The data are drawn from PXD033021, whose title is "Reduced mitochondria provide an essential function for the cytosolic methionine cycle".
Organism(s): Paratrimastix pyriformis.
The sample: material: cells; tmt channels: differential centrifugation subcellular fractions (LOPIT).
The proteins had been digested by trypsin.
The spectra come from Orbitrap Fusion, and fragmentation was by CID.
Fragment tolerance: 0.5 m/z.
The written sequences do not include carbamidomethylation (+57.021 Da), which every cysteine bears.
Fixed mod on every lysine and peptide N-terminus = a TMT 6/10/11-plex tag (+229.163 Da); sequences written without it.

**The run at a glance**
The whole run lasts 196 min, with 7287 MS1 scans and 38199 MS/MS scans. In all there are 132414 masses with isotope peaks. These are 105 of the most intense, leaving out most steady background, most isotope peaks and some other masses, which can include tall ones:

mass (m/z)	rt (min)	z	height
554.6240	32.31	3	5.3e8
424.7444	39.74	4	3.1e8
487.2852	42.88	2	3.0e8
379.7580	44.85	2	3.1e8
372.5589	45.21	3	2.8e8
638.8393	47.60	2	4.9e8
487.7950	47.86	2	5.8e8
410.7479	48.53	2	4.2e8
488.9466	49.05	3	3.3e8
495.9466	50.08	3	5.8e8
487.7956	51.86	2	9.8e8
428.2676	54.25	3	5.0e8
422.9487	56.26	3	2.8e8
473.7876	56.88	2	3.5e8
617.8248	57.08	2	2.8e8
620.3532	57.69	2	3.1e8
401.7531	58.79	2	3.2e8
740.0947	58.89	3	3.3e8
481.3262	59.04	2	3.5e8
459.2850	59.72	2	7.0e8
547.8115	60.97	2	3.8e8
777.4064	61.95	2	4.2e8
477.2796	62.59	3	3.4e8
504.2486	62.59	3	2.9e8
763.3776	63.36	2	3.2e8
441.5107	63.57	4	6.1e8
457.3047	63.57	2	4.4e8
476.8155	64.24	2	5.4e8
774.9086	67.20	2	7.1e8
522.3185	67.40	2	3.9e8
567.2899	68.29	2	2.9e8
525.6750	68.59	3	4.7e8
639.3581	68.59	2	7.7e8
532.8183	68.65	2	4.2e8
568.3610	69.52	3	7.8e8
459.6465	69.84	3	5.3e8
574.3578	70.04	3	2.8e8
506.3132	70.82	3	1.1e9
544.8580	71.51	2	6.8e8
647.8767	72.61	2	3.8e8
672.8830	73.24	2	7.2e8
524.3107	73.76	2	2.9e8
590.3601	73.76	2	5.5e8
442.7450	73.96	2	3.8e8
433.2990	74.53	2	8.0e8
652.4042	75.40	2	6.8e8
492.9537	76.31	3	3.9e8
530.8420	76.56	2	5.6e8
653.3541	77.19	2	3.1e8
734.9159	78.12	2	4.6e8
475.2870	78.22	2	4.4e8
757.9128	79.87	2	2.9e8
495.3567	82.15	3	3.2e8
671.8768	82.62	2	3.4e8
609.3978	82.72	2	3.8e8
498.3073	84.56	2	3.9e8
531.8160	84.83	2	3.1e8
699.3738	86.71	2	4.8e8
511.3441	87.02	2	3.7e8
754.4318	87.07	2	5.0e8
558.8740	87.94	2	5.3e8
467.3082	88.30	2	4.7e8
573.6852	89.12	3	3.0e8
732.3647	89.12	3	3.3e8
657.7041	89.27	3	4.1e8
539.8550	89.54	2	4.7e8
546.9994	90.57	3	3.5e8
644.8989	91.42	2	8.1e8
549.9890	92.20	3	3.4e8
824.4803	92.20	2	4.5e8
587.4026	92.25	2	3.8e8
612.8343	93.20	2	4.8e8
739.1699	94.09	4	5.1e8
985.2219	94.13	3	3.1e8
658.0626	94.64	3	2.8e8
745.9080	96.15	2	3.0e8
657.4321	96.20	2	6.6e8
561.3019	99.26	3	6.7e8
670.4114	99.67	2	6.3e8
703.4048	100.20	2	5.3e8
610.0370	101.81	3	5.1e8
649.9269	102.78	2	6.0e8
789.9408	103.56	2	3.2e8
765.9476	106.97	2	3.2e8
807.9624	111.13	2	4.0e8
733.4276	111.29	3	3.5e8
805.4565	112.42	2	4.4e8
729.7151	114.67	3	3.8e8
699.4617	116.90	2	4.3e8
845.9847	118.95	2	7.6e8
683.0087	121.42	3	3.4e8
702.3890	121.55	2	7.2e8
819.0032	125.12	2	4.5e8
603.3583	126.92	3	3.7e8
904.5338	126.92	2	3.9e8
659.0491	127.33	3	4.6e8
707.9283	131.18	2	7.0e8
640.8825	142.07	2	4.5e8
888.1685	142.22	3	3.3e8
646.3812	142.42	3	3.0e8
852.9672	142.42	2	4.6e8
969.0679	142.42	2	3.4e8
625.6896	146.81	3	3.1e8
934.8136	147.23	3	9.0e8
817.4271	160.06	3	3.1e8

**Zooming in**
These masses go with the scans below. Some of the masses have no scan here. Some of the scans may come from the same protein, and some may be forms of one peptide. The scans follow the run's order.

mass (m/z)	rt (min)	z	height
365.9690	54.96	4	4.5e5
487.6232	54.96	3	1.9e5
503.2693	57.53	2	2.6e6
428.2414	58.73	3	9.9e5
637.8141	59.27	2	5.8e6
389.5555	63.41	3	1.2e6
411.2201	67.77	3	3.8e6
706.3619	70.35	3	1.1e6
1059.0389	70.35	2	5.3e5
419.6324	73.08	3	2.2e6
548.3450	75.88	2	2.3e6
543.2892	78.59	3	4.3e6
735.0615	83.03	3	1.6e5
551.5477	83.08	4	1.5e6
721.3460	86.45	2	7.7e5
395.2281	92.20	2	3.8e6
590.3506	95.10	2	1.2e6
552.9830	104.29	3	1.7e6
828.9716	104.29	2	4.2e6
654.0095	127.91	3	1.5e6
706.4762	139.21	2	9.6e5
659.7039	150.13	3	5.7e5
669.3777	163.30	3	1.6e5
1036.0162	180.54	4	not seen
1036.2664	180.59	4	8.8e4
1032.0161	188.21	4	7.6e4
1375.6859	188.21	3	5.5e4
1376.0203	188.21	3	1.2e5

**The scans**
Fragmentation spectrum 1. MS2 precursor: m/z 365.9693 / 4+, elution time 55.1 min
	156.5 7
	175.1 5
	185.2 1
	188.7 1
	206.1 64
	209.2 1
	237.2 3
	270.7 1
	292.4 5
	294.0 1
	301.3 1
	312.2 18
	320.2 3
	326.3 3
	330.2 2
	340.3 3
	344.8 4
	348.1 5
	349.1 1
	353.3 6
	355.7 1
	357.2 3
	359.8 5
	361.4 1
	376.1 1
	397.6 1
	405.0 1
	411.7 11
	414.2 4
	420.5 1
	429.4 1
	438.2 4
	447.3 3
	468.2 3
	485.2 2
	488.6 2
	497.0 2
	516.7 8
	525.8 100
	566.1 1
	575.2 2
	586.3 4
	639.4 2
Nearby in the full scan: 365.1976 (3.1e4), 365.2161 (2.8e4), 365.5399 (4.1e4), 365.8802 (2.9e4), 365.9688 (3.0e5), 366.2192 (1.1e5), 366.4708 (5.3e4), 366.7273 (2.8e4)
Best match: AIATHVIDVHR (very strong, 99%)
From: DNA replication licensing factor MCM5 (PAPYR_8296, A0ABQ8UGL9)
Fragment annotation: 156.5 y2^2+ | 175.1 y1 | 206.1 y3^2+ | 312.2 y2 | 411.7 b6^2+ | 414.2 b2 | 438.2 y7^2+ | 485.2 b3 | 488.6 y8^2+ | 516.7 b8-18^2+ | 525.8 b8^2+ | 586.3 b4

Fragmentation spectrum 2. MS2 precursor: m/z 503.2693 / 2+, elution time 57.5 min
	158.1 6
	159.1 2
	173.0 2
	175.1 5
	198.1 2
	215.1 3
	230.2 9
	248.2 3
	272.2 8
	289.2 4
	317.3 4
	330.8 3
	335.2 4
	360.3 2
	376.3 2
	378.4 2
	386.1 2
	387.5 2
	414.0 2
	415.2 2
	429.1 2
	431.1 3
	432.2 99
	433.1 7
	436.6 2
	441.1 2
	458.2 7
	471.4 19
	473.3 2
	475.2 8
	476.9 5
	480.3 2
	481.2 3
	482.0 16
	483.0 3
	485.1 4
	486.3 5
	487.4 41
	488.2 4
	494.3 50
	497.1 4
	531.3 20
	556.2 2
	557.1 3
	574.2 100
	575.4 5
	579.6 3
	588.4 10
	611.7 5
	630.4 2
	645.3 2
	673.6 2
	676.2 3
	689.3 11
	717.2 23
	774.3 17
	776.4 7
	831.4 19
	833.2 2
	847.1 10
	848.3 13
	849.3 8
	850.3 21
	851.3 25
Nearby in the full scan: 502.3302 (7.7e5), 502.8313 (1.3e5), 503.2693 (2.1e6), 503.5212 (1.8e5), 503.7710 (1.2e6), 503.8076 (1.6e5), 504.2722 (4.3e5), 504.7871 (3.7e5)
Best match: SDVWGGR (very strong, 99%)
From: DDB1- and CUL4-associated factor 13 (PAPYR_241, A0ABQ8V1Q6)
Fragment annotation: 158.1 y1-17 | 175.1 y1 | 215.1 y2-17 | 272.2 y3-17 | 432.2 b2 | 433.1 b2 isotope | 458.2 y4-17 | 475.2 y4 | 494.3 parent-18^2+ | 531.3 b3 | 556.2 y5-18 | 574.2 y5 | 689.3 y6 | 717.2 b4 | 774.3 b5 | 831.4 b6

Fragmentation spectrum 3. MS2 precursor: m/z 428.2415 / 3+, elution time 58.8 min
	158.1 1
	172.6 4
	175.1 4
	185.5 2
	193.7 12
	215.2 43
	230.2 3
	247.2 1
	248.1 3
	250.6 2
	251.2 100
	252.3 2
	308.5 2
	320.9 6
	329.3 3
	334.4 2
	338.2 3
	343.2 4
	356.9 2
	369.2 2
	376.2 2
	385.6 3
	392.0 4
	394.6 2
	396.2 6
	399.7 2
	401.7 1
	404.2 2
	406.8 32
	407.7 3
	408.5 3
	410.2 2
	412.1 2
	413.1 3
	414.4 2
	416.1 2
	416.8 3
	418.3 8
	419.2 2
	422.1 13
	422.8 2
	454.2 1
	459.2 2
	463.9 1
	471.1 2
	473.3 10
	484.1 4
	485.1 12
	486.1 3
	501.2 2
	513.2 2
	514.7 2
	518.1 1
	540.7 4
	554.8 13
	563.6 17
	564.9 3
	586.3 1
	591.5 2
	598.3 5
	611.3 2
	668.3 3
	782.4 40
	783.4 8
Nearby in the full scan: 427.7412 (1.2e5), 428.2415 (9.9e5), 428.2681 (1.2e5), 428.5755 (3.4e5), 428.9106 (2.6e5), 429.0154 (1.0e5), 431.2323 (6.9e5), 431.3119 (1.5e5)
Best match: RDPSIFYR (very strong, 99%)
From: NAD-dependent protein deacetylase sirtuin-1 (PAPYR_10363, A0ABQ8U686)
Fragment annotation: 175.1 y1 | 193.7 b1^2+ | 251.2 b2^2+ | 338.2 y2 | 399.7 b5^2+ | 422.1 parent-18^3+ | 473.3 a2 or b6^2+ | 485.1 y3 | 486.1 y3 isotope | 501.2 b2 | 554.8 b7^2+ | 782.4 y6 | 783.4 y6 isotope

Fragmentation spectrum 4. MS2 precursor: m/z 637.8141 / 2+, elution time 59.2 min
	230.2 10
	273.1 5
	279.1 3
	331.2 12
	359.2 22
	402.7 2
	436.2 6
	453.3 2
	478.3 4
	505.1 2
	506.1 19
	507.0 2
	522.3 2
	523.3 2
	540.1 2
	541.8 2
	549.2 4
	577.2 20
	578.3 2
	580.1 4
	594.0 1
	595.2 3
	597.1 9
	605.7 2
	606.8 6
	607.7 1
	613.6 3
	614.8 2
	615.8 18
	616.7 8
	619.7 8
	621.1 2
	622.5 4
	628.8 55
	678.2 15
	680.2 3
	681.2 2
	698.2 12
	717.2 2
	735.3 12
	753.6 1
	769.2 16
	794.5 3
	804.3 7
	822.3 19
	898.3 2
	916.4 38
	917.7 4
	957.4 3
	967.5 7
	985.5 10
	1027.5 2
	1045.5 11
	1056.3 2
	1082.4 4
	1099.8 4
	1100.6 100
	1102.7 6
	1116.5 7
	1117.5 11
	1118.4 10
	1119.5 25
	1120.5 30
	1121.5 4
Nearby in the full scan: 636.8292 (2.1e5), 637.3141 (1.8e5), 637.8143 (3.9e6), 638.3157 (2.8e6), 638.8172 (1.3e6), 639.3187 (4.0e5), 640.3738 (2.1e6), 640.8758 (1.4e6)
Best match: EFATGSYDR (very strong, 99%)
From: DDB1- and CUL4-associated factor 13 (PAPYR_241, A0ABQ8V1Q6)
Fragment annotation: 273.1 y2-17 | 331.2 a1 | 359.2 b1 | 436.2 y3-17 | 478.3 a2 | 506.1 b2 | 507.0 b2 isotope | 540.1 y4 | 549.2 a3 | 577.2 b3 | 578.3 b3 isotope | 580.1 y5-17 | 597.1 y5 | 628.8 parent-18^2+ | 678.2 b4 | 680.2 y6-18 | 698.2 y6 | 735.3 b5 | 769.2 y7 | 804.3 b6-18 | 822.3 b6 | 898.3 y8-18 | 916.4 y8 | 957.4 a7 | 967.5 b7-18 | 985.5 b7 | 1082.4 b8-18 | 1100.6 b8

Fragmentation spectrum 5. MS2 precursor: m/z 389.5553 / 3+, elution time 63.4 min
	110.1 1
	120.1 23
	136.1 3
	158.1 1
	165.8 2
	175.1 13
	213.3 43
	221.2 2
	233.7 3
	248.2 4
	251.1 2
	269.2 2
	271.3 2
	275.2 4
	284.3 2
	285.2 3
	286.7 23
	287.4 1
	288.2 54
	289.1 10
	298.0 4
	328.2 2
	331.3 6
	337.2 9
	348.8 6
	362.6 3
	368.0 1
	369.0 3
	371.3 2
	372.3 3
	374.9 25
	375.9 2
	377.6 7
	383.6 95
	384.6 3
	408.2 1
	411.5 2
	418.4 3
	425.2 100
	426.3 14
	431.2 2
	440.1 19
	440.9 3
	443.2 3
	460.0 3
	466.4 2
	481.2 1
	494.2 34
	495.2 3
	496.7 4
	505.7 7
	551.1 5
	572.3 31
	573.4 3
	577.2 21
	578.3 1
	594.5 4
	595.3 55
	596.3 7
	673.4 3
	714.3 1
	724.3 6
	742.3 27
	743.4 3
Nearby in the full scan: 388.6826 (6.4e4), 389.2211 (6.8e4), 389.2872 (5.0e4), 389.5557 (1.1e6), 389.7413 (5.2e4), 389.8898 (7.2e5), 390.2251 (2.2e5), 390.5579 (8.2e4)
Best match: unknown

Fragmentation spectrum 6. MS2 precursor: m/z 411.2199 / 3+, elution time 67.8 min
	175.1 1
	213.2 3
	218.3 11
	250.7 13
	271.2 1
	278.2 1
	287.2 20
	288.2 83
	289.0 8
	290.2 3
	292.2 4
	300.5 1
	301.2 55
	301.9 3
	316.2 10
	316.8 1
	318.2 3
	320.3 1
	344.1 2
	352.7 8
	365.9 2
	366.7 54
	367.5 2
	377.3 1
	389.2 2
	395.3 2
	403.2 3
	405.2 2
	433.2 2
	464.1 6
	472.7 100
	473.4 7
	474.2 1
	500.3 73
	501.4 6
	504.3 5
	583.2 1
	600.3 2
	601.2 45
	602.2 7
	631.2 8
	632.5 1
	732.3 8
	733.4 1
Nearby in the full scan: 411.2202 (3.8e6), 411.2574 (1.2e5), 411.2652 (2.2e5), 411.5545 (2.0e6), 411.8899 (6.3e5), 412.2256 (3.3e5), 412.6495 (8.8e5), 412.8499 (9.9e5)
Best match: FSHMPDIR (very strong, 98%)
From: DDB1- and CUL4-associated factor 13 (PAPYR_241, A0ABQ8V1Q6)
Fragment annotation: 250.7 y4^2+ | 288.2 y2 | 301.2 b3^2+ | 316.2 y5^2+ | 366.7 b4^2+ | 403.2 y3 | 472.7 b6^2+ | 500.3 y4 | 501.4 y4 isotope | 601.2 b3 | 602.2 b3 isotope | 631.2 y5 | 732.3 b4 | 733.4 b4 isotope

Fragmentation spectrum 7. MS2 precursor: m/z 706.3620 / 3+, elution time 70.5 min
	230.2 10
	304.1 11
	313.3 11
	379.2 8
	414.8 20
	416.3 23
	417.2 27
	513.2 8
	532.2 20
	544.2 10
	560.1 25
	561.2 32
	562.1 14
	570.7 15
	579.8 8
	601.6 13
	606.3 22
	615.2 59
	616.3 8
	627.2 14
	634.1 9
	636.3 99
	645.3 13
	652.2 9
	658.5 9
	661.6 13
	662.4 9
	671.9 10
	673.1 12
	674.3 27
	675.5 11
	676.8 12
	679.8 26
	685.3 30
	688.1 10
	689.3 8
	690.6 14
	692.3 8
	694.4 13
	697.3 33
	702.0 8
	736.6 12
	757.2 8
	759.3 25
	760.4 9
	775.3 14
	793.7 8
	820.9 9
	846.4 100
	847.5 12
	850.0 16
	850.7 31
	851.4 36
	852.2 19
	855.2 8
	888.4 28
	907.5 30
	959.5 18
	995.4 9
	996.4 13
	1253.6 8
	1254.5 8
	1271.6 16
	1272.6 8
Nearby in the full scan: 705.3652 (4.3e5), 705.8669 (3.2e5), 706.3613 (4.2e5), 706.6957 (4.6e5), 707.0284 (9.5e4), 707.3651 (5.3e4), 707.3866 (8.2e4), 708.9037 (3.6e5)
Best match: QASTGTAPSQAEGGLDIER (very strong, 99%)
From: DNA replication licensing factor MCM5 (PAPYR_8296, A0ABQ8UGL9)
Fragment annotation: 304.1 y2 | 417.2 y3 | 532.2 y4 | 544.2 y10^2+ | 579.8 b10^2+ | 606.3 b11-18^2+ | 615.2 b11^2+ | 627.2 y12-18^2+ or y5-18 | 636.3 y12^2+ | 645.3 y5 | 671.9 y13^2+ | 674.3 b5 | 675.5 b5 isotope | 679.8 b12^2+ | 685.3 y6-17 | 759.3 y7 | 760.4 y7 isotope | 775.3 b6 | 793.7 b15^2+ | 846.4 b7 | 847.5 b7 isotope | 850.7 b16^2+ | 888.4 y8 | 907.5 b17^2+ | 959.5 y9 | 1253.6 y12-18 | 1271.6 y12 | 1272.6 y12 isotope

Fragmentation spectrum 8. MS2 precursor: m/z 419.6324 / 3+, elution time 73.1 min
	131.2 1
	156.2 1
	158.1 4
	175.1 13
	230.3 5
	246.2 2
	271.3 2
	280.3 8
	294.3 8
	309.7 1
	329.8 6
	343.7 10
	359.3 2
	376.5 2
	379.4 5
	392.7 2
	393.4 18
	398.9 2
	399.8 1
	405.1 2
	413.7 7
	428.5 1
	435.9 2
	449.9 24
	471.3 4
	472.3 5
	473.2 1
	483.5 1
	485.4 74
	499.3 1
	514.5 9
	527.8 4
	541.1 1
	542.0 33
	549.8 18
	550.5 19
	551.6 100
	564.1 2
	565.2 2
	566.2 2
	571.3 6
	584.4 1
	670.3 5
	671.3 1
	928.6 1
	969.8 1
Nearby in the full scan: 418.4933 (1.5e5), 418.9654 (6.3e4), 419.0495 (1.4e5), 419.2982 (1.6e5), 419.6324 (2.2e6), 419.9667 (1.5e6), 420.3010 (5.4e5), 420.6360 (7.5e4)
Best match: KVVLALR (very strong, 99%)
From: DDB1- and CUL4-associated factor 13 (PAPYR_241, A0ABQ8V1Q6)
Fragment annotation: 158.1 y1-17 | 175.1 y1 | 294.3 b1^2+ | 343.7 b2^2+ | 393.4 b3^2+ | 413.7 parent-18^3+ | 449.9 b4^2+ | 472.3 y4 | 473.2 y4 isotope | 485.4 b5^2+ | 542.0 b6^2+ | 571.3 y5 | 670.3 y6 | 671.3 y6 isotope

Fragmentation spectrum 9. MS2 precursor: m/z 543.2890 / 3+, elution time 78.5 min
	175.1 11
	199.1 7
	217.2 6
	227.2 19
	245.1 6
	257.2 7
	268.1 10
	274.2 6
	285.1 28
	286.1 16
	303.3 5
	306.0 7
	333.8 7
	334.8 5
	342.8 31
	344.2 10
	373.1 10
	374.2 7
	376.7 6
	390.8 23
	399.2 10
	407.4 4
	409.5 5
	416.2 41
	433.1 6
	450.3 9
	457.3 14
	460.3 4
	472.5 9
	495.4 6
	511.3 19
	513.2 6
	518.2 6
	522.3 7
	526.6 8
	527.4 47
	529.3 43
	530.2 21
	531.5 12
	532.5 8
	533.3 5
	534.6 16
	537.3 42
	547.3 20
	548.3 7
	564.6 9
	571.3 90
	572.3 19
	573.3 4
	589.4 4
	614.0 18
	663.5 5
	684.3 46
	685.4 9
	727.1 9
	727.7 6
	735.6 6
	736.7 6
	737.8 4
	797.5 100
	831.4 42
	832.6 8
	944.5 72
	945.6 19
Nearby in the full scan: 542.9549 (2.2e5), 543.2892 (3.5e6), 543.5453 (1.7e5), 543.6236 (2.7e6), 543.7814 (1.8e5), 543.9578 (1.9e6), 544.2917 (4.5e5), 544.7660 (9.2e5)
Best match: NLNPEFHPFQR (very strong, 99%)
From: DDB1- and CUL4-associated factor 13 (PAPYR_241, A0ABQ8V1Q6)
Fragment annotation: 175.1 y1 | 274.2 y4^2+ | 285.1 y2-18 | 303.3 y2 | 342.8 y5^2+ | 344.2 b1 | 399.2 b5^2+ | 416.2 y6^2+ | 450.3 y3 | 457.3 b2 | 529.3 y8^2+ or y4-18 | 537.3 parent-18^3+ | 547.3 y4 | 548.3 y4 isotope | 571.3 b3 | 572.3 b3 isotope | 663.5 b9^2+ | 684.3 y5 | 685.4 y5 isotope | 797.5 b5 | 831.4 y6 | 832.6 y6 isotope | 944.5 b6 | 945.6 b6 isotope

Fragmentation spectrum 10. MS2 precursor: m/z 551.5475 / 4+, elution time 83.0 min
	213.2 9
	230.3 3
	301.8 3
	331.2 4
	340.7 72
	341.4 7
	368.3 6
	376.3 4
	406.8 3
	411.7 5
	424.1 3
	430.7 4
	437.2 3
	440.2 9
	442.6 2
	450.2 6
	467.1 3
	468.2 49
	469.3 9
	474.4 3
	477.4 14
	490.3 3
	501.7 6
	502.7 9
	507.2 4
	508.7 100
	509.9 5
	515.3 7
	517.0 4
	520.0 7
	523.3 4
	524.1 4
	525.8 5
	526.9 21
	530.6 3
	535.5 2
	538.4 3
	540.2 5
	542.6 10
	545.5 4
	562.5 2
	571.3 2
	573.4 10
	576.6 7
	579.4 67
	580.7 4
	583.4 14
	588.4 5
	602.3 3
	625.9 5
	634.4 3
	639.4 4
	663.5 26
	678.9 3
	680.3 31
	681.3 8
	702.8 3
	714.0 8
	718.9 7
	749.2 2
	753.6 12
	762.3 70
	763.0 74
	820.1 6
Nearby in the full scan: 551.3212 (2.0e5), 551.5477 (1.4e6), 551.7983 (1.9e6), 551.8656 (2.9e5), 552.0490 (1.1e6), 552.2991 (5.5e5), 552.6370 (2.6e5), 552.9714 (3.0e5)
Best match: THPDPTCLVMSPPLRPR (very strong, 99%)
From: dihydropyrimidinase (PAPYR_8362, A0ABQ8UDF3)
Fragment annotation: 331.2 b1 | 340.7 b4^2+ | 440.2 a2 or b6^2+ | 468.2 b2 | 469.3 b2 isotope | 477.4 y8^2+ | 508.7 y13^3+ | 526.9 y9^2+ | 579.4 y15^3+ | 583.4 y10^2+ | 663.5 y11^2+ | 680.3 b4 | 681.3 b4 isotope | 753.6 y13-18^2+ | 762.3 y13^2+

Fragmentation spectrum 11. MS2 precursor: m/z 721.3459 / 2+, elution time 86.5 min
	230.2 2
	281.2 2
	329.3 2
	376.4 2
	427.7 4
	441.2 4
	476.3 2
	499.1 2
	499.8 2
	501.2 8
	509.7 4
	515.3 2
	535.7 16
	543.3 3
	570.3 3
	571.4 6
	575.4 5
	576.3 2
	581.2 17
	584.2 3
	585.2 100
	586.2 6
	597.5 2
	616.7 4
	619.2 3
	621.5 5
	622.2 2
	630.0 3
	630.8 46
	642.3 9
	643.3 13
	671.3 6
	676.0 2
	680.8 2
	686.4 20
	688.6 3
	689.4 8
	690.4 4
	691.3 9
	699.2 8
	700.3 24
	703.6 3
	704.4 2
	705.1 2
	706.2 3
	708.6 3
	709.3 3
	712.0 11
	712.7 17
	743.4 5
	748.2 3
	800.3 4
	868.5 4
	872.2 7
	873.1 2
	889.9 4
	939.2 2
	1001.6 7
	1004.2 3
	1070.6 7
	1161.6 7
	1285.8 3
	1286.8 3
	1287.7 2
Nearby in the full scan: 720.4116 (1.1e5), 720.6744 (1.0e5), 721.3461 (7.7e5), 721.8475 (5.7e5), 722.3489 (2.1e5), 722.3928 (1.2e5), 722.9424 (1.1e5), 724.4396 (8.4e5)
Best match: GGNIATEECVY (strong, 90%)
From: dihydropyrimidinase (PAPYR_8362, A0ABQ8UDF3)
Fragment annotation: 281.2 y2 | 543.3 a4 | 570.3 y4 | 571.4 b4 | 642.3 b5 | 699.2 y5 | 712.0 parent-18^2+ | 743.4 b6 | 800.3 y6 | 1001.6 b8 | 1161.6 b9

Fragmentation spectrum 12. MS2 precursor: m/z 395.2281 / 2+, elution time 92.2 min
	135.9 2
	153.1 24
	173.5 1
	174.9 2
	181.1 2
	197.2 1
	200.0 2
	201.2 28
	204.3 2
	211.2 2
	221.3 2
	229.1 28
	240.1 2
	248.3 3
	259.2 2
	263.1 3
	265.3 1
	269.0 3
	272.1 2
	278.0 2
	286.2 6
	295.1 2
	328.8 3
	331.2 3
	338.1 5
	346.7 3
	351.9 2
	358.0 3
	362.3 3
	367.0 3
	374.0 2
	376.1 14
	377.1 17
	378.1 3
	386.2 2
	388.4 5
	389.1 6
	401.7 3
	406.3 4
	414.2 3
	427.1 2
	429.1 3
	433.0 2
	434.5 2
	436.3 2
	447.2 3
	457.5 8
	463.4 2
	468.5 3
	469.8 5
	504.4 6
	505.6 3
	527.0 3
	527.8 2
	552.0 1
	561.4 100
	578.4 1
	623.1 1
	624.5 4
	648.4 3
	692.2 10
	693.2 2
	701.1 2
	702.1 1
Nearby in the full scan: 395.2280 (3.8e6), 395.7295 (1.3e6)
Best match: no reliable match

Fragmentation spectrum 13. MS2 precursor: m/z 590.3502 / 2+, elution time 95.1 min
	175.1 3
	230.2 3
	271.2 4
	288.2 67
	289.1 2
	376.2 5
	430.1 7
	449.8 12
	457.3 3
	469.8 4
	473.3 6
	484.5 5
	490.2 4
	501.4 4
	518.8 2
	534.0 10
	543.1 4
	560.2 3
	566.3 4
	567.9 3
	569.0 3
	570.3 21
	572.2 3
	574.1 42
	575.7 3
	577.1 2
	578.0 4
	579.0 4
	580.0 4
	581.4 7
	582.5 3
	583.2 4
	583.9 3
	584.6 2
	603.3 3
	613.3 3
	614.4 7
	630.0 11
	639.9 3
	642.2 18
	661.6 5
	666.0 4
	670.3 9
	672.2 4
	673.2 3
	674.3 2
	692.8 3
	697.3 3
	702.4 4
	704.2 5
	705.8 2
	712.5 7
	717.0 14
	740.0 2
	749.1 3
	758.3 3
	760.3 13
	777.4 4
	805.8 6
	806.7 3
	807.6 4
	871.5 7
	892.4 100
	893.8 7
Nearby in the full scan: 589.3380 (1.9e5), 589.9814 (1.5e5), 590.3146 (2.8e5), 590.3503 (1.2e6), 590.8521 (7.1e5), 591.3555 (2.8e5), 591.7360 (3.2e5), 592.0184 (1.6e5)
Best match: SIAIYDLR (strong, 95%)
From: DDB1- and CUL4-associated factor 13 (PAPYR_241, A0ABQ8V1Q6)
Fragment annotation: 175.1 y1 | 271.2 y2-17 | 288.2 y2 | 473.3 a3 | 501.4 b3 | 566.3 y4 | 614.4 b4 | 777.4 b5 | 892.4 b6

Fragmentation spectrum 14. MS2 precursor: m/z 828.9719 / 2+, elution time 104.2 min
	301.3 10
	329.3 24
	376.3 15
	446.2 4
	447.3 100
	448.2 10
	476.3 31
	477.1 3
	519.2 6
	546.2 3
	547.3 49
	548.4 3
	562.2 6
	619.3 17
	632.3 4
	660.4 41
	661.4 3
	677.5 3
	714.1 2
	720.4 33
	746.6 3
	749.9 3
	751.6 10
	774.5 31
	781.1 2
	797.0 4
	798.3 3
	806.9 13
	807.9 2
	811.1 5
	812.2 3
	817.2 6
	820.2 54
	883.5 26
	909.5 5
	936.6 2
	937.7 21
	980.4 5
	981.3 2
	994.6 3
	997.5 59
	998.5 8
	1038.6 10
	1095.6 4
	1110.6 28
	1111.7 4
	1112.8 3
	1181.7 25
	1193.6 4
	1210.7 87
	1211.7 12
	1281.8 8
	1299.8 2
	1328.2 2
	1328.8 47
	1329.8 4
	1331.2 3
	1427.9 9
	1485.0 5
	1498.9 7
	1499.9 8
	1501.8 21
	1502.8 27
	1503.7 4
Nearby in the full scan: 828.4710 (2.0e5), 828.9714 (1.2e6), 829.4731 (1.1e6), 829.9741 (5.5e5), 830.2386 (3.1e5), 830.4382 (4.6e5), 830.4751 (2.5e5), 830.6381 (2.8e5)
Best match: VFAINYTGDAK (very strong, 99%)
From: DDB1- and CUL4-associated factor 13 (PAPYR_241, A0ABQ8V1Q6)
Fragment annotation: 301.3 a1 | 329.3 b1 | 376.3 y1 | 447.3 y2 | 476.3 b2 | 477.1 b2 isotope | 519.2 a3 | 547.3 b3 | 548.4 b3 isotope | 562.2 y3 | 619.3 y4 | 660.4 b4 | 661.4 b4 isotope | 720.4 y5 | 774.5 b5 | 820.2 parent-18^2+ | 883.5 y6 | 909.5 a6 | 937.7 b6 | 980.4 y7-17 | 981.3 y7-17 isotope | 997.5 y7 | 998.5 y7 isotope | 1038.6 b7 | 1095.6 b8 | 1110.6 y8 | 1111.7 y8 isotope | 1181.7 y9 | 1193.6 b9-17 | 1210.7 b9 | 1211.7 b9 isotope | 1281.8 b10 | 1328.8 y10 | 1329.8 y10 isotope

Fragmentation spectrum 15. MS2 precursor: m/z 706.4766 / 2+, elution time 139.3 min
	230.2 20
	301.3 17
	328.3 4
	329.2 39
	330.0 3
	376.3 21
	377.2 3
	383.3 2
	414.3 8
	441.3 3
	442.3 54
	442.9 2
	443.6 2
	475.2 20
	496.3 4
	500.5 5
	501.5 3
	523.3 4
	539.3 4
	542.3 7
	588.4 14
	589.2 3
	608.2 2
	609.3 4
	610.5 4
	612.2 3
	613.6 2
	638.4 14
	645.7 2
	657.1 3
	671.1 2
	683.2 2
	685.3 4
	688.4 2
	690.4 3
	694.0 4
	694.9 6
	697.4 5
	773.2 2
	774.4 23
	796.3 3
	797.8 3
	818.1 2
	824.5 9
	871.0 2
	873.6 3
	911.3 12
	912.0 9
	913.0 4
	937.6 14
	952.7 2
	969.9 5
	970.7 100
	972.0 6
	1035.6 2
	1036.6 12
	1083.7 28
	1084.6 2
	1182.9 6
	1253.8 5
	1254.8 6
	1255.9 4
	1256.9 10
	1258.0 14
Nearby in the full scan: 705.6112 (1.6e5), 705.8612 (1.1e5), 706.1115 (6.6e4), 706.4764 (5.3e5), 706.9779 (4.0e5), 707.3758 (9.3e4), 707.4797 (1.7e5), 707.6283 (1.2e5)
Best match: VLPVWLVK (very strong, 99%)
From: 45.2 kDa GTP-binding protein (PAPYR_7652, A0ABQ8UHV3)
Fragment annotation: 301.3 a1 | 329.2 b1 | 376.3 y1 | 377.2 y1 isotope | 414.3 a2 | 442.3 b2 | 475.2 y2 | 539.3 b3 | 542.3 y7^2+ | 588.4 y3 | 638.4 b4 | 774.4 y4 | 824.5 b5 | 873.6 y5 | 937.6 b6 | 970.7 y6 | 1036.6 b7 | 1083.7 y7 | 1084.6 y7 isotope

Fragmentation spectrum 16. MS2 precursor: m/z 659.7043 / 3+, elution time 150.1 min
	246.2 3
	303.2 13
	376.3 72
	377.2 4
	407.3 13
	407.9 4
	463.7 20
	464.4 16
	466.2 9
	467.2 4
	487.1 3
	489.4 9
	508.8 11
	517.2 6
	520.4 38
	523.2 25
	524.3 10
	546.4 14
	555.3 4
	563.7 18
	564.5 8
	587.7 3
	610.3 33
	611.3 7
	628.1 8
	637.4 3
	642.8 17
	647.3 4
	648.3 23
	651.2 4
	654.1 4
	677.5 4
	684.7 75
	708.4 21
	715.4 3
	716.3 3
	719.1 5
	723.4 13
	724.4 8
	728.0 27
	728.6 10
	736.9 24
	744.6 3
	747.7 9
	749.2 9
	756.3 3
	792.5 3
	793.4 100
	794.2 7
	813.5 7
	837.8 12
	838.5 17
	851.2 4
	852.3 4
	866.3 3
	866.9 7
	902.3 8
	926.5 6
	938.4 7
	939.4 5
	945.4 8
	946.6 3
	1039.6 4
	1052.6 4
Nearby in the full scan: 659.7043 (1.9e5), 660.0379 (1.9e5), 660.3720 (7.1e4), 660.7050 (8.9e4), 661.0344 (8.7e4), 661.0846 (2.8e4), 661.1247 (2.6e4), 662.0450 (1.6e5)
Best match: TSPVQALLSQLSGYGAR (strong, 90%)
From: 45.2 kDa GTP-binding protein (PAPYR_7652, A0ABQ8UHV3)
Fragment annotation: 246.2 y2 | 303.2 y3 | 466.2 y4 | 520.4 b8^2+ | 523.2 y5 | 524.3 y5 isotope | 563.7 b9^2+ | 610.3 y6 | 611.3 y6 isotope | 628.1 b10^2+ | 684.7 b11^2+ | 723.4 y7 | 728.0 b12^2+ | 747.7 b13-18^2+ | 813.5 b6 | 926.5 b7 | 938.4 y9 | 939.4 y9 isotope | 1039.6 b8

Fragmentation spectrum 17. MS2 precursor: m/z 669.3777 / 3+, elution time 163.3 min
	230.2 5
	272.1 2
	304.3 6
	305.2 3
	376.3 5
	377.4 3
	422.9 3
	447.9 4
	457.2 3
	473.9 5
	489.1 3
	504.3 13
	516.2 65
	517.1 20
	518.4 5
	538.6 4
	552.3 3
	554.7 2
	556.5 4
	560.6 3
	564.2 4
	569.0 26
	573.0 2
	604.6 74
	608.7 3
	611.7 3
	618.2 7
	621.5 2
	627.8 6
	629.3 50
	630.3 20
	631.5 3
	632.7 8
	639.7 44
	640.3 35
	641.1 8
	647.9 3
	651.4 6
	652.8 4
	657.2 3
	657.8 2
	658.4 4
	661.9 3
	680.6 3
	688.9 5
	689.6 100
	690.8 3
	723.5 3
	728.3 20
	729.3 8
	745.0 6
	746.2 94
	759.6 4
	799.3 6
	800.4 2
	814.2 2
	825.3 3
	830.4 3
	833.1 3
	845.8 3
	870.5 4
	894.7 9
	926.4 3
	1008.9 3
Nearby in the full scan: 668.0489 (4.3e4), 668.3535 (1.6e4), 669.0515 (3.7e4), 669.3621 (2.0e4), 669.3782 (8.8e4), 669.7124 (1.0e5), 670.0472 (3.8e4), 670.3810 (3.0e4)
Best match: IFGAYLLEAAVLPDER (very strong, 99%)
From: Ral GTPase-activating protein subunit alpha-2 (PAPYR_9581, A0ABQ8UDK9)
Fragment annotation: 504.3 b7^2+ | 516.2 y4 | 517.1 y4 isotope | 569.0 b8^2+ | 604.6 b9^2+ | 618.2 b4 | 629.3 y5 | 630.3 y5 isotope | 639.7 b10^2+ | 689.6 b11^2+ | 728.3 y6 | 729.3 y6 isotope | 746.2 b12^2+ | 799.3 y7 | 800.4 y7 isotope | 870.5 y8 | 894.7 b6

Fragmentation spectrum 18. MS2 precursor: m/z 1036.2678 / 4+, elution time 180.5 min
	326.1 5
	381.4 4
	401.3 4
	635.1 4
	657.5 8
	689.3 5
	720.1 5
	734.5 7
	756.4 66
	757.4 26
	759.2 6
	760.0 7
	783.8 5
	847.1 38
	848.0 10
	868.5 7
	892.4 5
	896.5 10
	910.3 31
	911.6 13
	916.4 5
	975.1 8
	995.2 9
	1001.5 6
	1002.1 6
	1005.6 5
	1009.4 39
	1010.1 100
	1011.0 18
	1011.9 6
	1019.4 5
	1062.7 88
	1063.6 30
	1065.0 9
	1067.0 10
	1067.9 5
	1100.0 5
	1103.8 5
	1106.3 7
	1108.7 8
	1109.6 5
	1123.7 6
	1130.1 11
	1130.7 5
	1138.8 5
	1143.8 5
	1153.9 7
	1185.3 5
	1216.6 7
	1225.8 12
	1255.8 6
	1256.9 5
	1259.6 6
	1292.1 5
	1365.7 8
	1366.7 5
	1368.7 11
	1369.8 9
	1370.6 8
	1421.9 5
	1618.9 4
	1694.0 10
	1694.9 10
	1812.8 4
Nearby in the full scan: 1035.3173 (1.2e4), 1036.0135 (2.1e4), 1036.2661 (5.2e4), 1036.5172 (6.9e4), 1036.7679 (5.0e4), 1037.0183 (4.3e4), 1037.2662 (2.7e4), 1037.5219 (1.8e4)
Best match: EGQLVPGPQDDPWYAQLPEVPPFFFM[+15.9949]PGGGAGIEPR picked at isotope +1 (weak, 55%); alternatively EGQ[+0.9840]LVPGPQDDPWYAQLPEVPPFFFM[+15.9949]PGGGAGIEPR (very weak, 35%)
The extra dalton could be deamidation or an isotope peak.
From: dihydropyrimidinase (PAPYR_8362, A0ABQ8UDF3)
Fragment annotation (best match): 401.3 y3 | 657.5 b4 | 756.4 y8 or b5 | 847.1 y16^2+ | 896.5 y17^2+ | 910.3 y10 | 1009.4 y19^2+ | 1062.7 b17^2+ | 1130.1 y21^2+ | 1365.7 b11 | 1366.7 b11 isotope

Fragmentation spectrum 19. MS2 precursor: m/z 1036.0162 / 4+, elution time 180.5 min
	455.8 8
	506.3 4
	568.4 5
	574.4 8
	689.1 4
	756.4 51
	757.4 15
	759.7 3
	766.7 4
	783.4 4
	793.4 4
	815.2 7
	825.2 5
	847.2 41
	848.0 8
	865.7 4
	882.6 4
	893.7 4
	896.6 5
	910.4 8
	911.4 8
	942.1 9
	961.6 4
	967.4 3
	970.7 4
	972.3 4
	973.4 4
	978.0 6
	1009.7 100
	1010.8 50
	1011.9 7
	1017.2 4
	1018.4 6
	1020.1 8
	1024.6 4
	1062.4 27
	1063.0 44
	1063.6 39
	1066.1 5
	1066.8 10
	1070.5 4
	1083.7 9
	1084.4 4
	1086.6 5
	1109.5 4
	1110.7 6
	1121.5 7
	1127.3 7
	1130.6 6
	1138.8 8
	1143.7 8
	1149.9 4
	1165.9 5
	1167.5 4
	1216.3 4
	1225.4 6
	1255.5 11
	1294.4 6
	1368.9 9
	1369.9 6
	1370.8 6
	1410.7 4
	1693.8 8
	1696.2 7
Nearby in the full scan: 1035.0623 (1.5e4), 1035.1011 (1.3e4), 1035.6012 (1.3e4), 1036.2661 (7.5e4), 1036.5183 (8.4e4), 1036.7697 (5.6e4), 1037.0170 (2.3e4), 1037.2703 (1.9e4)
Best match: EGQLVPGPQDDPWYAQLPEVPPFFFM[+15.9949]PGGGAGIEPR (weak, 60%)
From: dihydropyrimidinase (PAPYR_8362, A0ABQ8UDF3), if the peptide is right
Fragment annotation: 756.4 y8 or b5 | 847.2 y16^2+ | 910.4 y10 or b7 | 942.1 b15^2+ | 1009.7 y19^2+ | 1063.0 b17^2+ | 1066.1 y20^2+

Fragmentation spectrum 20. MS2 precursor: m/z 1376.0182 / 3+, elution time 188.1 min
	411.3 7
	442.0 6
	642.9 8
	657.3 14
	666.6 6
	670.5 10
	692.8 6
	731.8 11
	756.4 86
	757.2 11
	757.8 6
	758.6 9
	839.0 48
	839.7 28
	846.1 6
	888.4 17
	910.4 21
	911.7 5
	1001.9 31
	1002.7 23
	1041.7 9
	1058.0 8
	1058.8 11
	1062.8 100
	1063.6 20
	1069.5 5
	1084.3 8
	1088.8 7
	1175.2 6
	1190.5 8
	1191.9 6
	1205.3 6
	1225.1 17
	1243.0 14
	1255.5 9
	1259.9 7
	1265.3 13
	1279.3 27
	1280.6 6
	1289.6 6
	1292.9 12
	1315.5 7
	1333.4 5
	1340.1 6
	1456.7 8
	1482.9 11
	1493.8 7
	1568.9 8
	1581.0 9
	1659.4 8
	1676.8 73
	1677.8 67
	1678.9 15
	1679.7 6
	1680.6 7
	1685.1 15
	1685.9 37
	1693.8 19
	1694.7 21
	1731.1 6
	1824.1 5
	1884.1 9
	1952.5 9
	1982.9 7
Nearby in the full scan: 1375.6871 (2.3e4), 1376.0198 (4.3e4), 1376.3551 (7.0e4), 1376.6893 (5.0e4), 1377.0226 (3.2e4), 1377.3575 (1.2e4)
Best match: EGQLVPGPQDDPWYAQLPEVPPFFFMPGGGAGIEPR picked at isotope +1 (strong, 90%)
From: dihydropyrimidinase (PAPYR_8362, A0ABQ8UDF3)
Fragment annotation: 657.3 b4 | 731.8 b12^2+ | 756.4 y8 or b5 | 839.0 y16^2+ | 888.4 y17^2+ | 910.4 y10 or b7 | 1001.9 y19^2+ | 1041.7 y11 | 1058.0 y20^2+ | 1062.8 b17^2+ | 1225.1 b20^2+ | 1482.9 y14 | 1676.8 y16 | 1677.8 y16 isotope | 1685.1 y31^2+ or b28^2+ | 1884.1 y35^2+ | 1982.9 a16

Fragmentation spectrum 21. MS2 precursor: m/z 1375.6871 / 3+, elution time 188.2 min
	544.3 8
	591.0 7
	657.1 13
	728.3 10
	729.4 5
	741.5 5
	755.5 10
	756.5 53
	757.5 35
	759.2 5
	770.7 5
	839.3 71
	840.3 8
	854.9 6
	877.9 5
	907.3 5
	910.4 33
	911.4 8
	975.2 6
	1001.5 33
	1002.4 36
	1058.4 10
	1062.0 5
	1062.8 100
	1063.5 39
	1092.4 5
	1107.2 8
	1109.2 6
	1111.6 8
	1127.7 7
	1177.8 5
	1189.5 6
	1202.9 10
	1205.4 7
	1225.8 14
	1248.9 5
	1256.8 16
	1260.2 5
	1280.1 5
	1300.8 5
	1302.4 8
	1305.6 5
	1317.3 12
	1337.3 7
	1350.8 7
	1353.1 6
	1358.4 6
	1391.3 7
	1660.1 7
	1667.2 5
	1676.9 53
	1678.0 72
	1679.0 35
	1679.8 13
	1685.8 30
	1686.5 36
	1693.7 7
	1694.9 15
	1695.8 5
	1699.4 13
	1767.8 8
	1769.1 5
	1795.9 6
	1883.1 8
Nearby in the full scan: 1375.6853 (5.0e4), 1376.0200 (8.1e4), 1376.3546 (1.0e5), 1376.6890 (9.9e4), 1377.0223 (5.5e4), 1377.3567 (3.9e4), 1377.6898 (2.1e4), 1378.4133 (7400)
Best match: EGQLVPGPQDDPWYAQLPEVPPFFFMPGGGAGIEPR (strong, 90%)
From: dihydropyrimidinase (PAPYR_8362, A0ABQ8UDF3)
Fragment annotation: 544.3 b3 | 657.1 b4 | 756.5 y8 or b5 | 839.3 y16^2+ | 910.4 y10 or b7 | 1001.5 y19^2+ | 1058.4 y20^2+ | 1062.8 b17^2+ | 1676.9 y16 | 1685.8 y31^2+ or b28^2+ | 1883.1 b15

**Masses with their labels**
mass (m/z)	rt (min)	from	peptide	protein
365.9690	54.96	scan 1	AIATHVIDVHR	DNA replication licensing factor MCM5 (A0ABQ8UGL9)
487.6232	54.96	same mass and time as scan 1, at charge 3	AIATHVIDVHR	DNA replication licensing factor MCM5 (A0ABQ8UGL9)
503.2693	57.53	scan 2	SDVWGGR	DDB1- and CUL4-associated factor 13 (A0ABQ8V1Q6)
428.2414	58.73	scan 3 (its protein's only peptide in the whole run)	RDPSIFYR	NAD-dependent protein deacetylase sirtuin-1 (A0ABQ8U686) (rests on one peptide)
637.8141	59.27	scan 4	EFATGSYDR	DDB1- and CUL4-associated factor 13 (A0ABQ8V1Q6)
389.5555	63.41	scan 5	unknown	-
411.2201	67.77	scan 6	FSHMPDIR	DDB1- and CUL4-associated factor 13 (A0ABQ8V1Q6)
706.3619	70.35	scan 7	QASTGTAPSQAEGGLDIER	DNA replication licensing factor MCM5 (A0ABQ8UGL9)
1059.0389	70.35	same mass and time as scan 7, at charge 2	QASTGTAPSQAEGGLDIER	DNA replication licensing factor MCM5 (A0ABQ8UGL9)
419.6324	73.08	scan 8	KVVLALR	DDB1- and CUL4-associated factor 13 (A0ABQ8V1Q6)
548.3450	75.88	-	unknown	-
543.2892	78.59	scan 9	NLNPEFHPFQR	DDB1- and CUL4-associated factor 13 (A0ABQ8V1Q6)
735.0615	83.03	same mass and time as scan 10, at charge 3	THPDPTCLVMSPPLRPR	dihydropyrimidinase (A0ABQ8UDF3)
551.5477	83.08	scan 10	THPDPTCLVMSPPLRPR	dihydropyrimidinase (A0ABQ8UDF3)
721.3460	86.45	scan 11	GGNIATEECVY	dihydropyrimidinase (A0ABQ8UDF3)
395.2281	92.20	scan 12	unknown	-
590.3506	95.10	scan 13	SIAIYDLR	DDB1- and CUL4-associated factor 13 (A0ABQ8V1Q6)
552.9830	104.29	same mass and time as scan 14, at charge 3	VFAINYTGDAK	DDB1- and CUL4-associated factor 13 (A0ABQ8V1Q6)
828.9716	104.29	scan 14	VFAINYTGDAK	DDB1- and CUL4-associated factor 13 (A0ABQ8V1Q6)
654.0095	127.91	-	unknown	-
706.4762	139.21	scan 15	VLPVWLVK	45.2 kDa GTP-binding protein (A0ABQ8UHV3)
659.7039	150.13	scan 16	TSPVQALLSQLSGYGAR	45.2 kDa GTP-binding protein (A0ABQ8UHV3)
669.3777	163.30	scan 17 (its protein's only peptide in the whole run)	IFGAYLLEAAVLPDER	Ral GTPase-activating protein subunit alpha-2 (A0ABQ8UDK9) (rests on one peptide)
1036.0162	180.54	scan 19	EGQLVPGPQDDPWYAQLPEVPPFFFM[+15.9949]PGGGAGIEPR (uncertain)	dihydropyrimidinase (A0ABQ8UDF3), if the peptide is right
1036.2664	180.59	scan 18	EGQLVPGPQDDPWYAQLPEVPPFFFM[+15.9949]PGGGAGIEPR picked at isotope +1 (uncertain)	dihydropyrimidinase (A0ABQ8UDF3)
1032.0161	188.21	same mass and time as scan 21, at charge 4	EGQLVPGPQDDPWYAQLPEVPPFFFMPGGGAGIEPR	dihydropyrimidinase (A0ABQ8UDF3)
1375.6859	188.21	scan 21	EGQLVPGPQDDPWYAQLPEVPPFFFMPGGGAGIEPR	dihydropyrimidinase (A0ABQ8UDF3)
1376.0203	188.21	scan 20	EGQLVPGPQDDPWYAQLPEVPPFFFMPGGGAGIEPR picked at isotope +1	dihydropyrimidinase (A0ABQ8UDF3)

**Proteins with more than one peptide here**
- Scans 1 and 7: 2 peptides of DNA replication licensing factor MCM5 (PAPYR_8296, A0ABQ8UGL9). These scans cover residues 310-339 of its 891 residues.
- Scans 2, 4, 6, 8, 9, 13 and 14: 7 peptides of DDB1- and CUL4-associated factor 13 (PAPYR_241, A0ABQ8V1Q6). These scans cover residues 19-29, 130-136, 370-377, 384-390, 446-454, 478-488 and 531-538 of its 595 residues.
- Scans 10, 11, 18, 20 and 21: 3 peptides of dihydropyrimidinase (PAPYR_8362, A0ABQ8UDF3). These scans cover residues 7-17, 293-309 and 443-478 of its 593 residues. Scan 19 may belong here too.
- Scans 15 and 16: 2 peptides of 45.2 kDa GTP-binding protein (PAPYR_7652, A0ABQ8UHV3). These scans cover residues 191-207 and 355-362 of its 461 residues.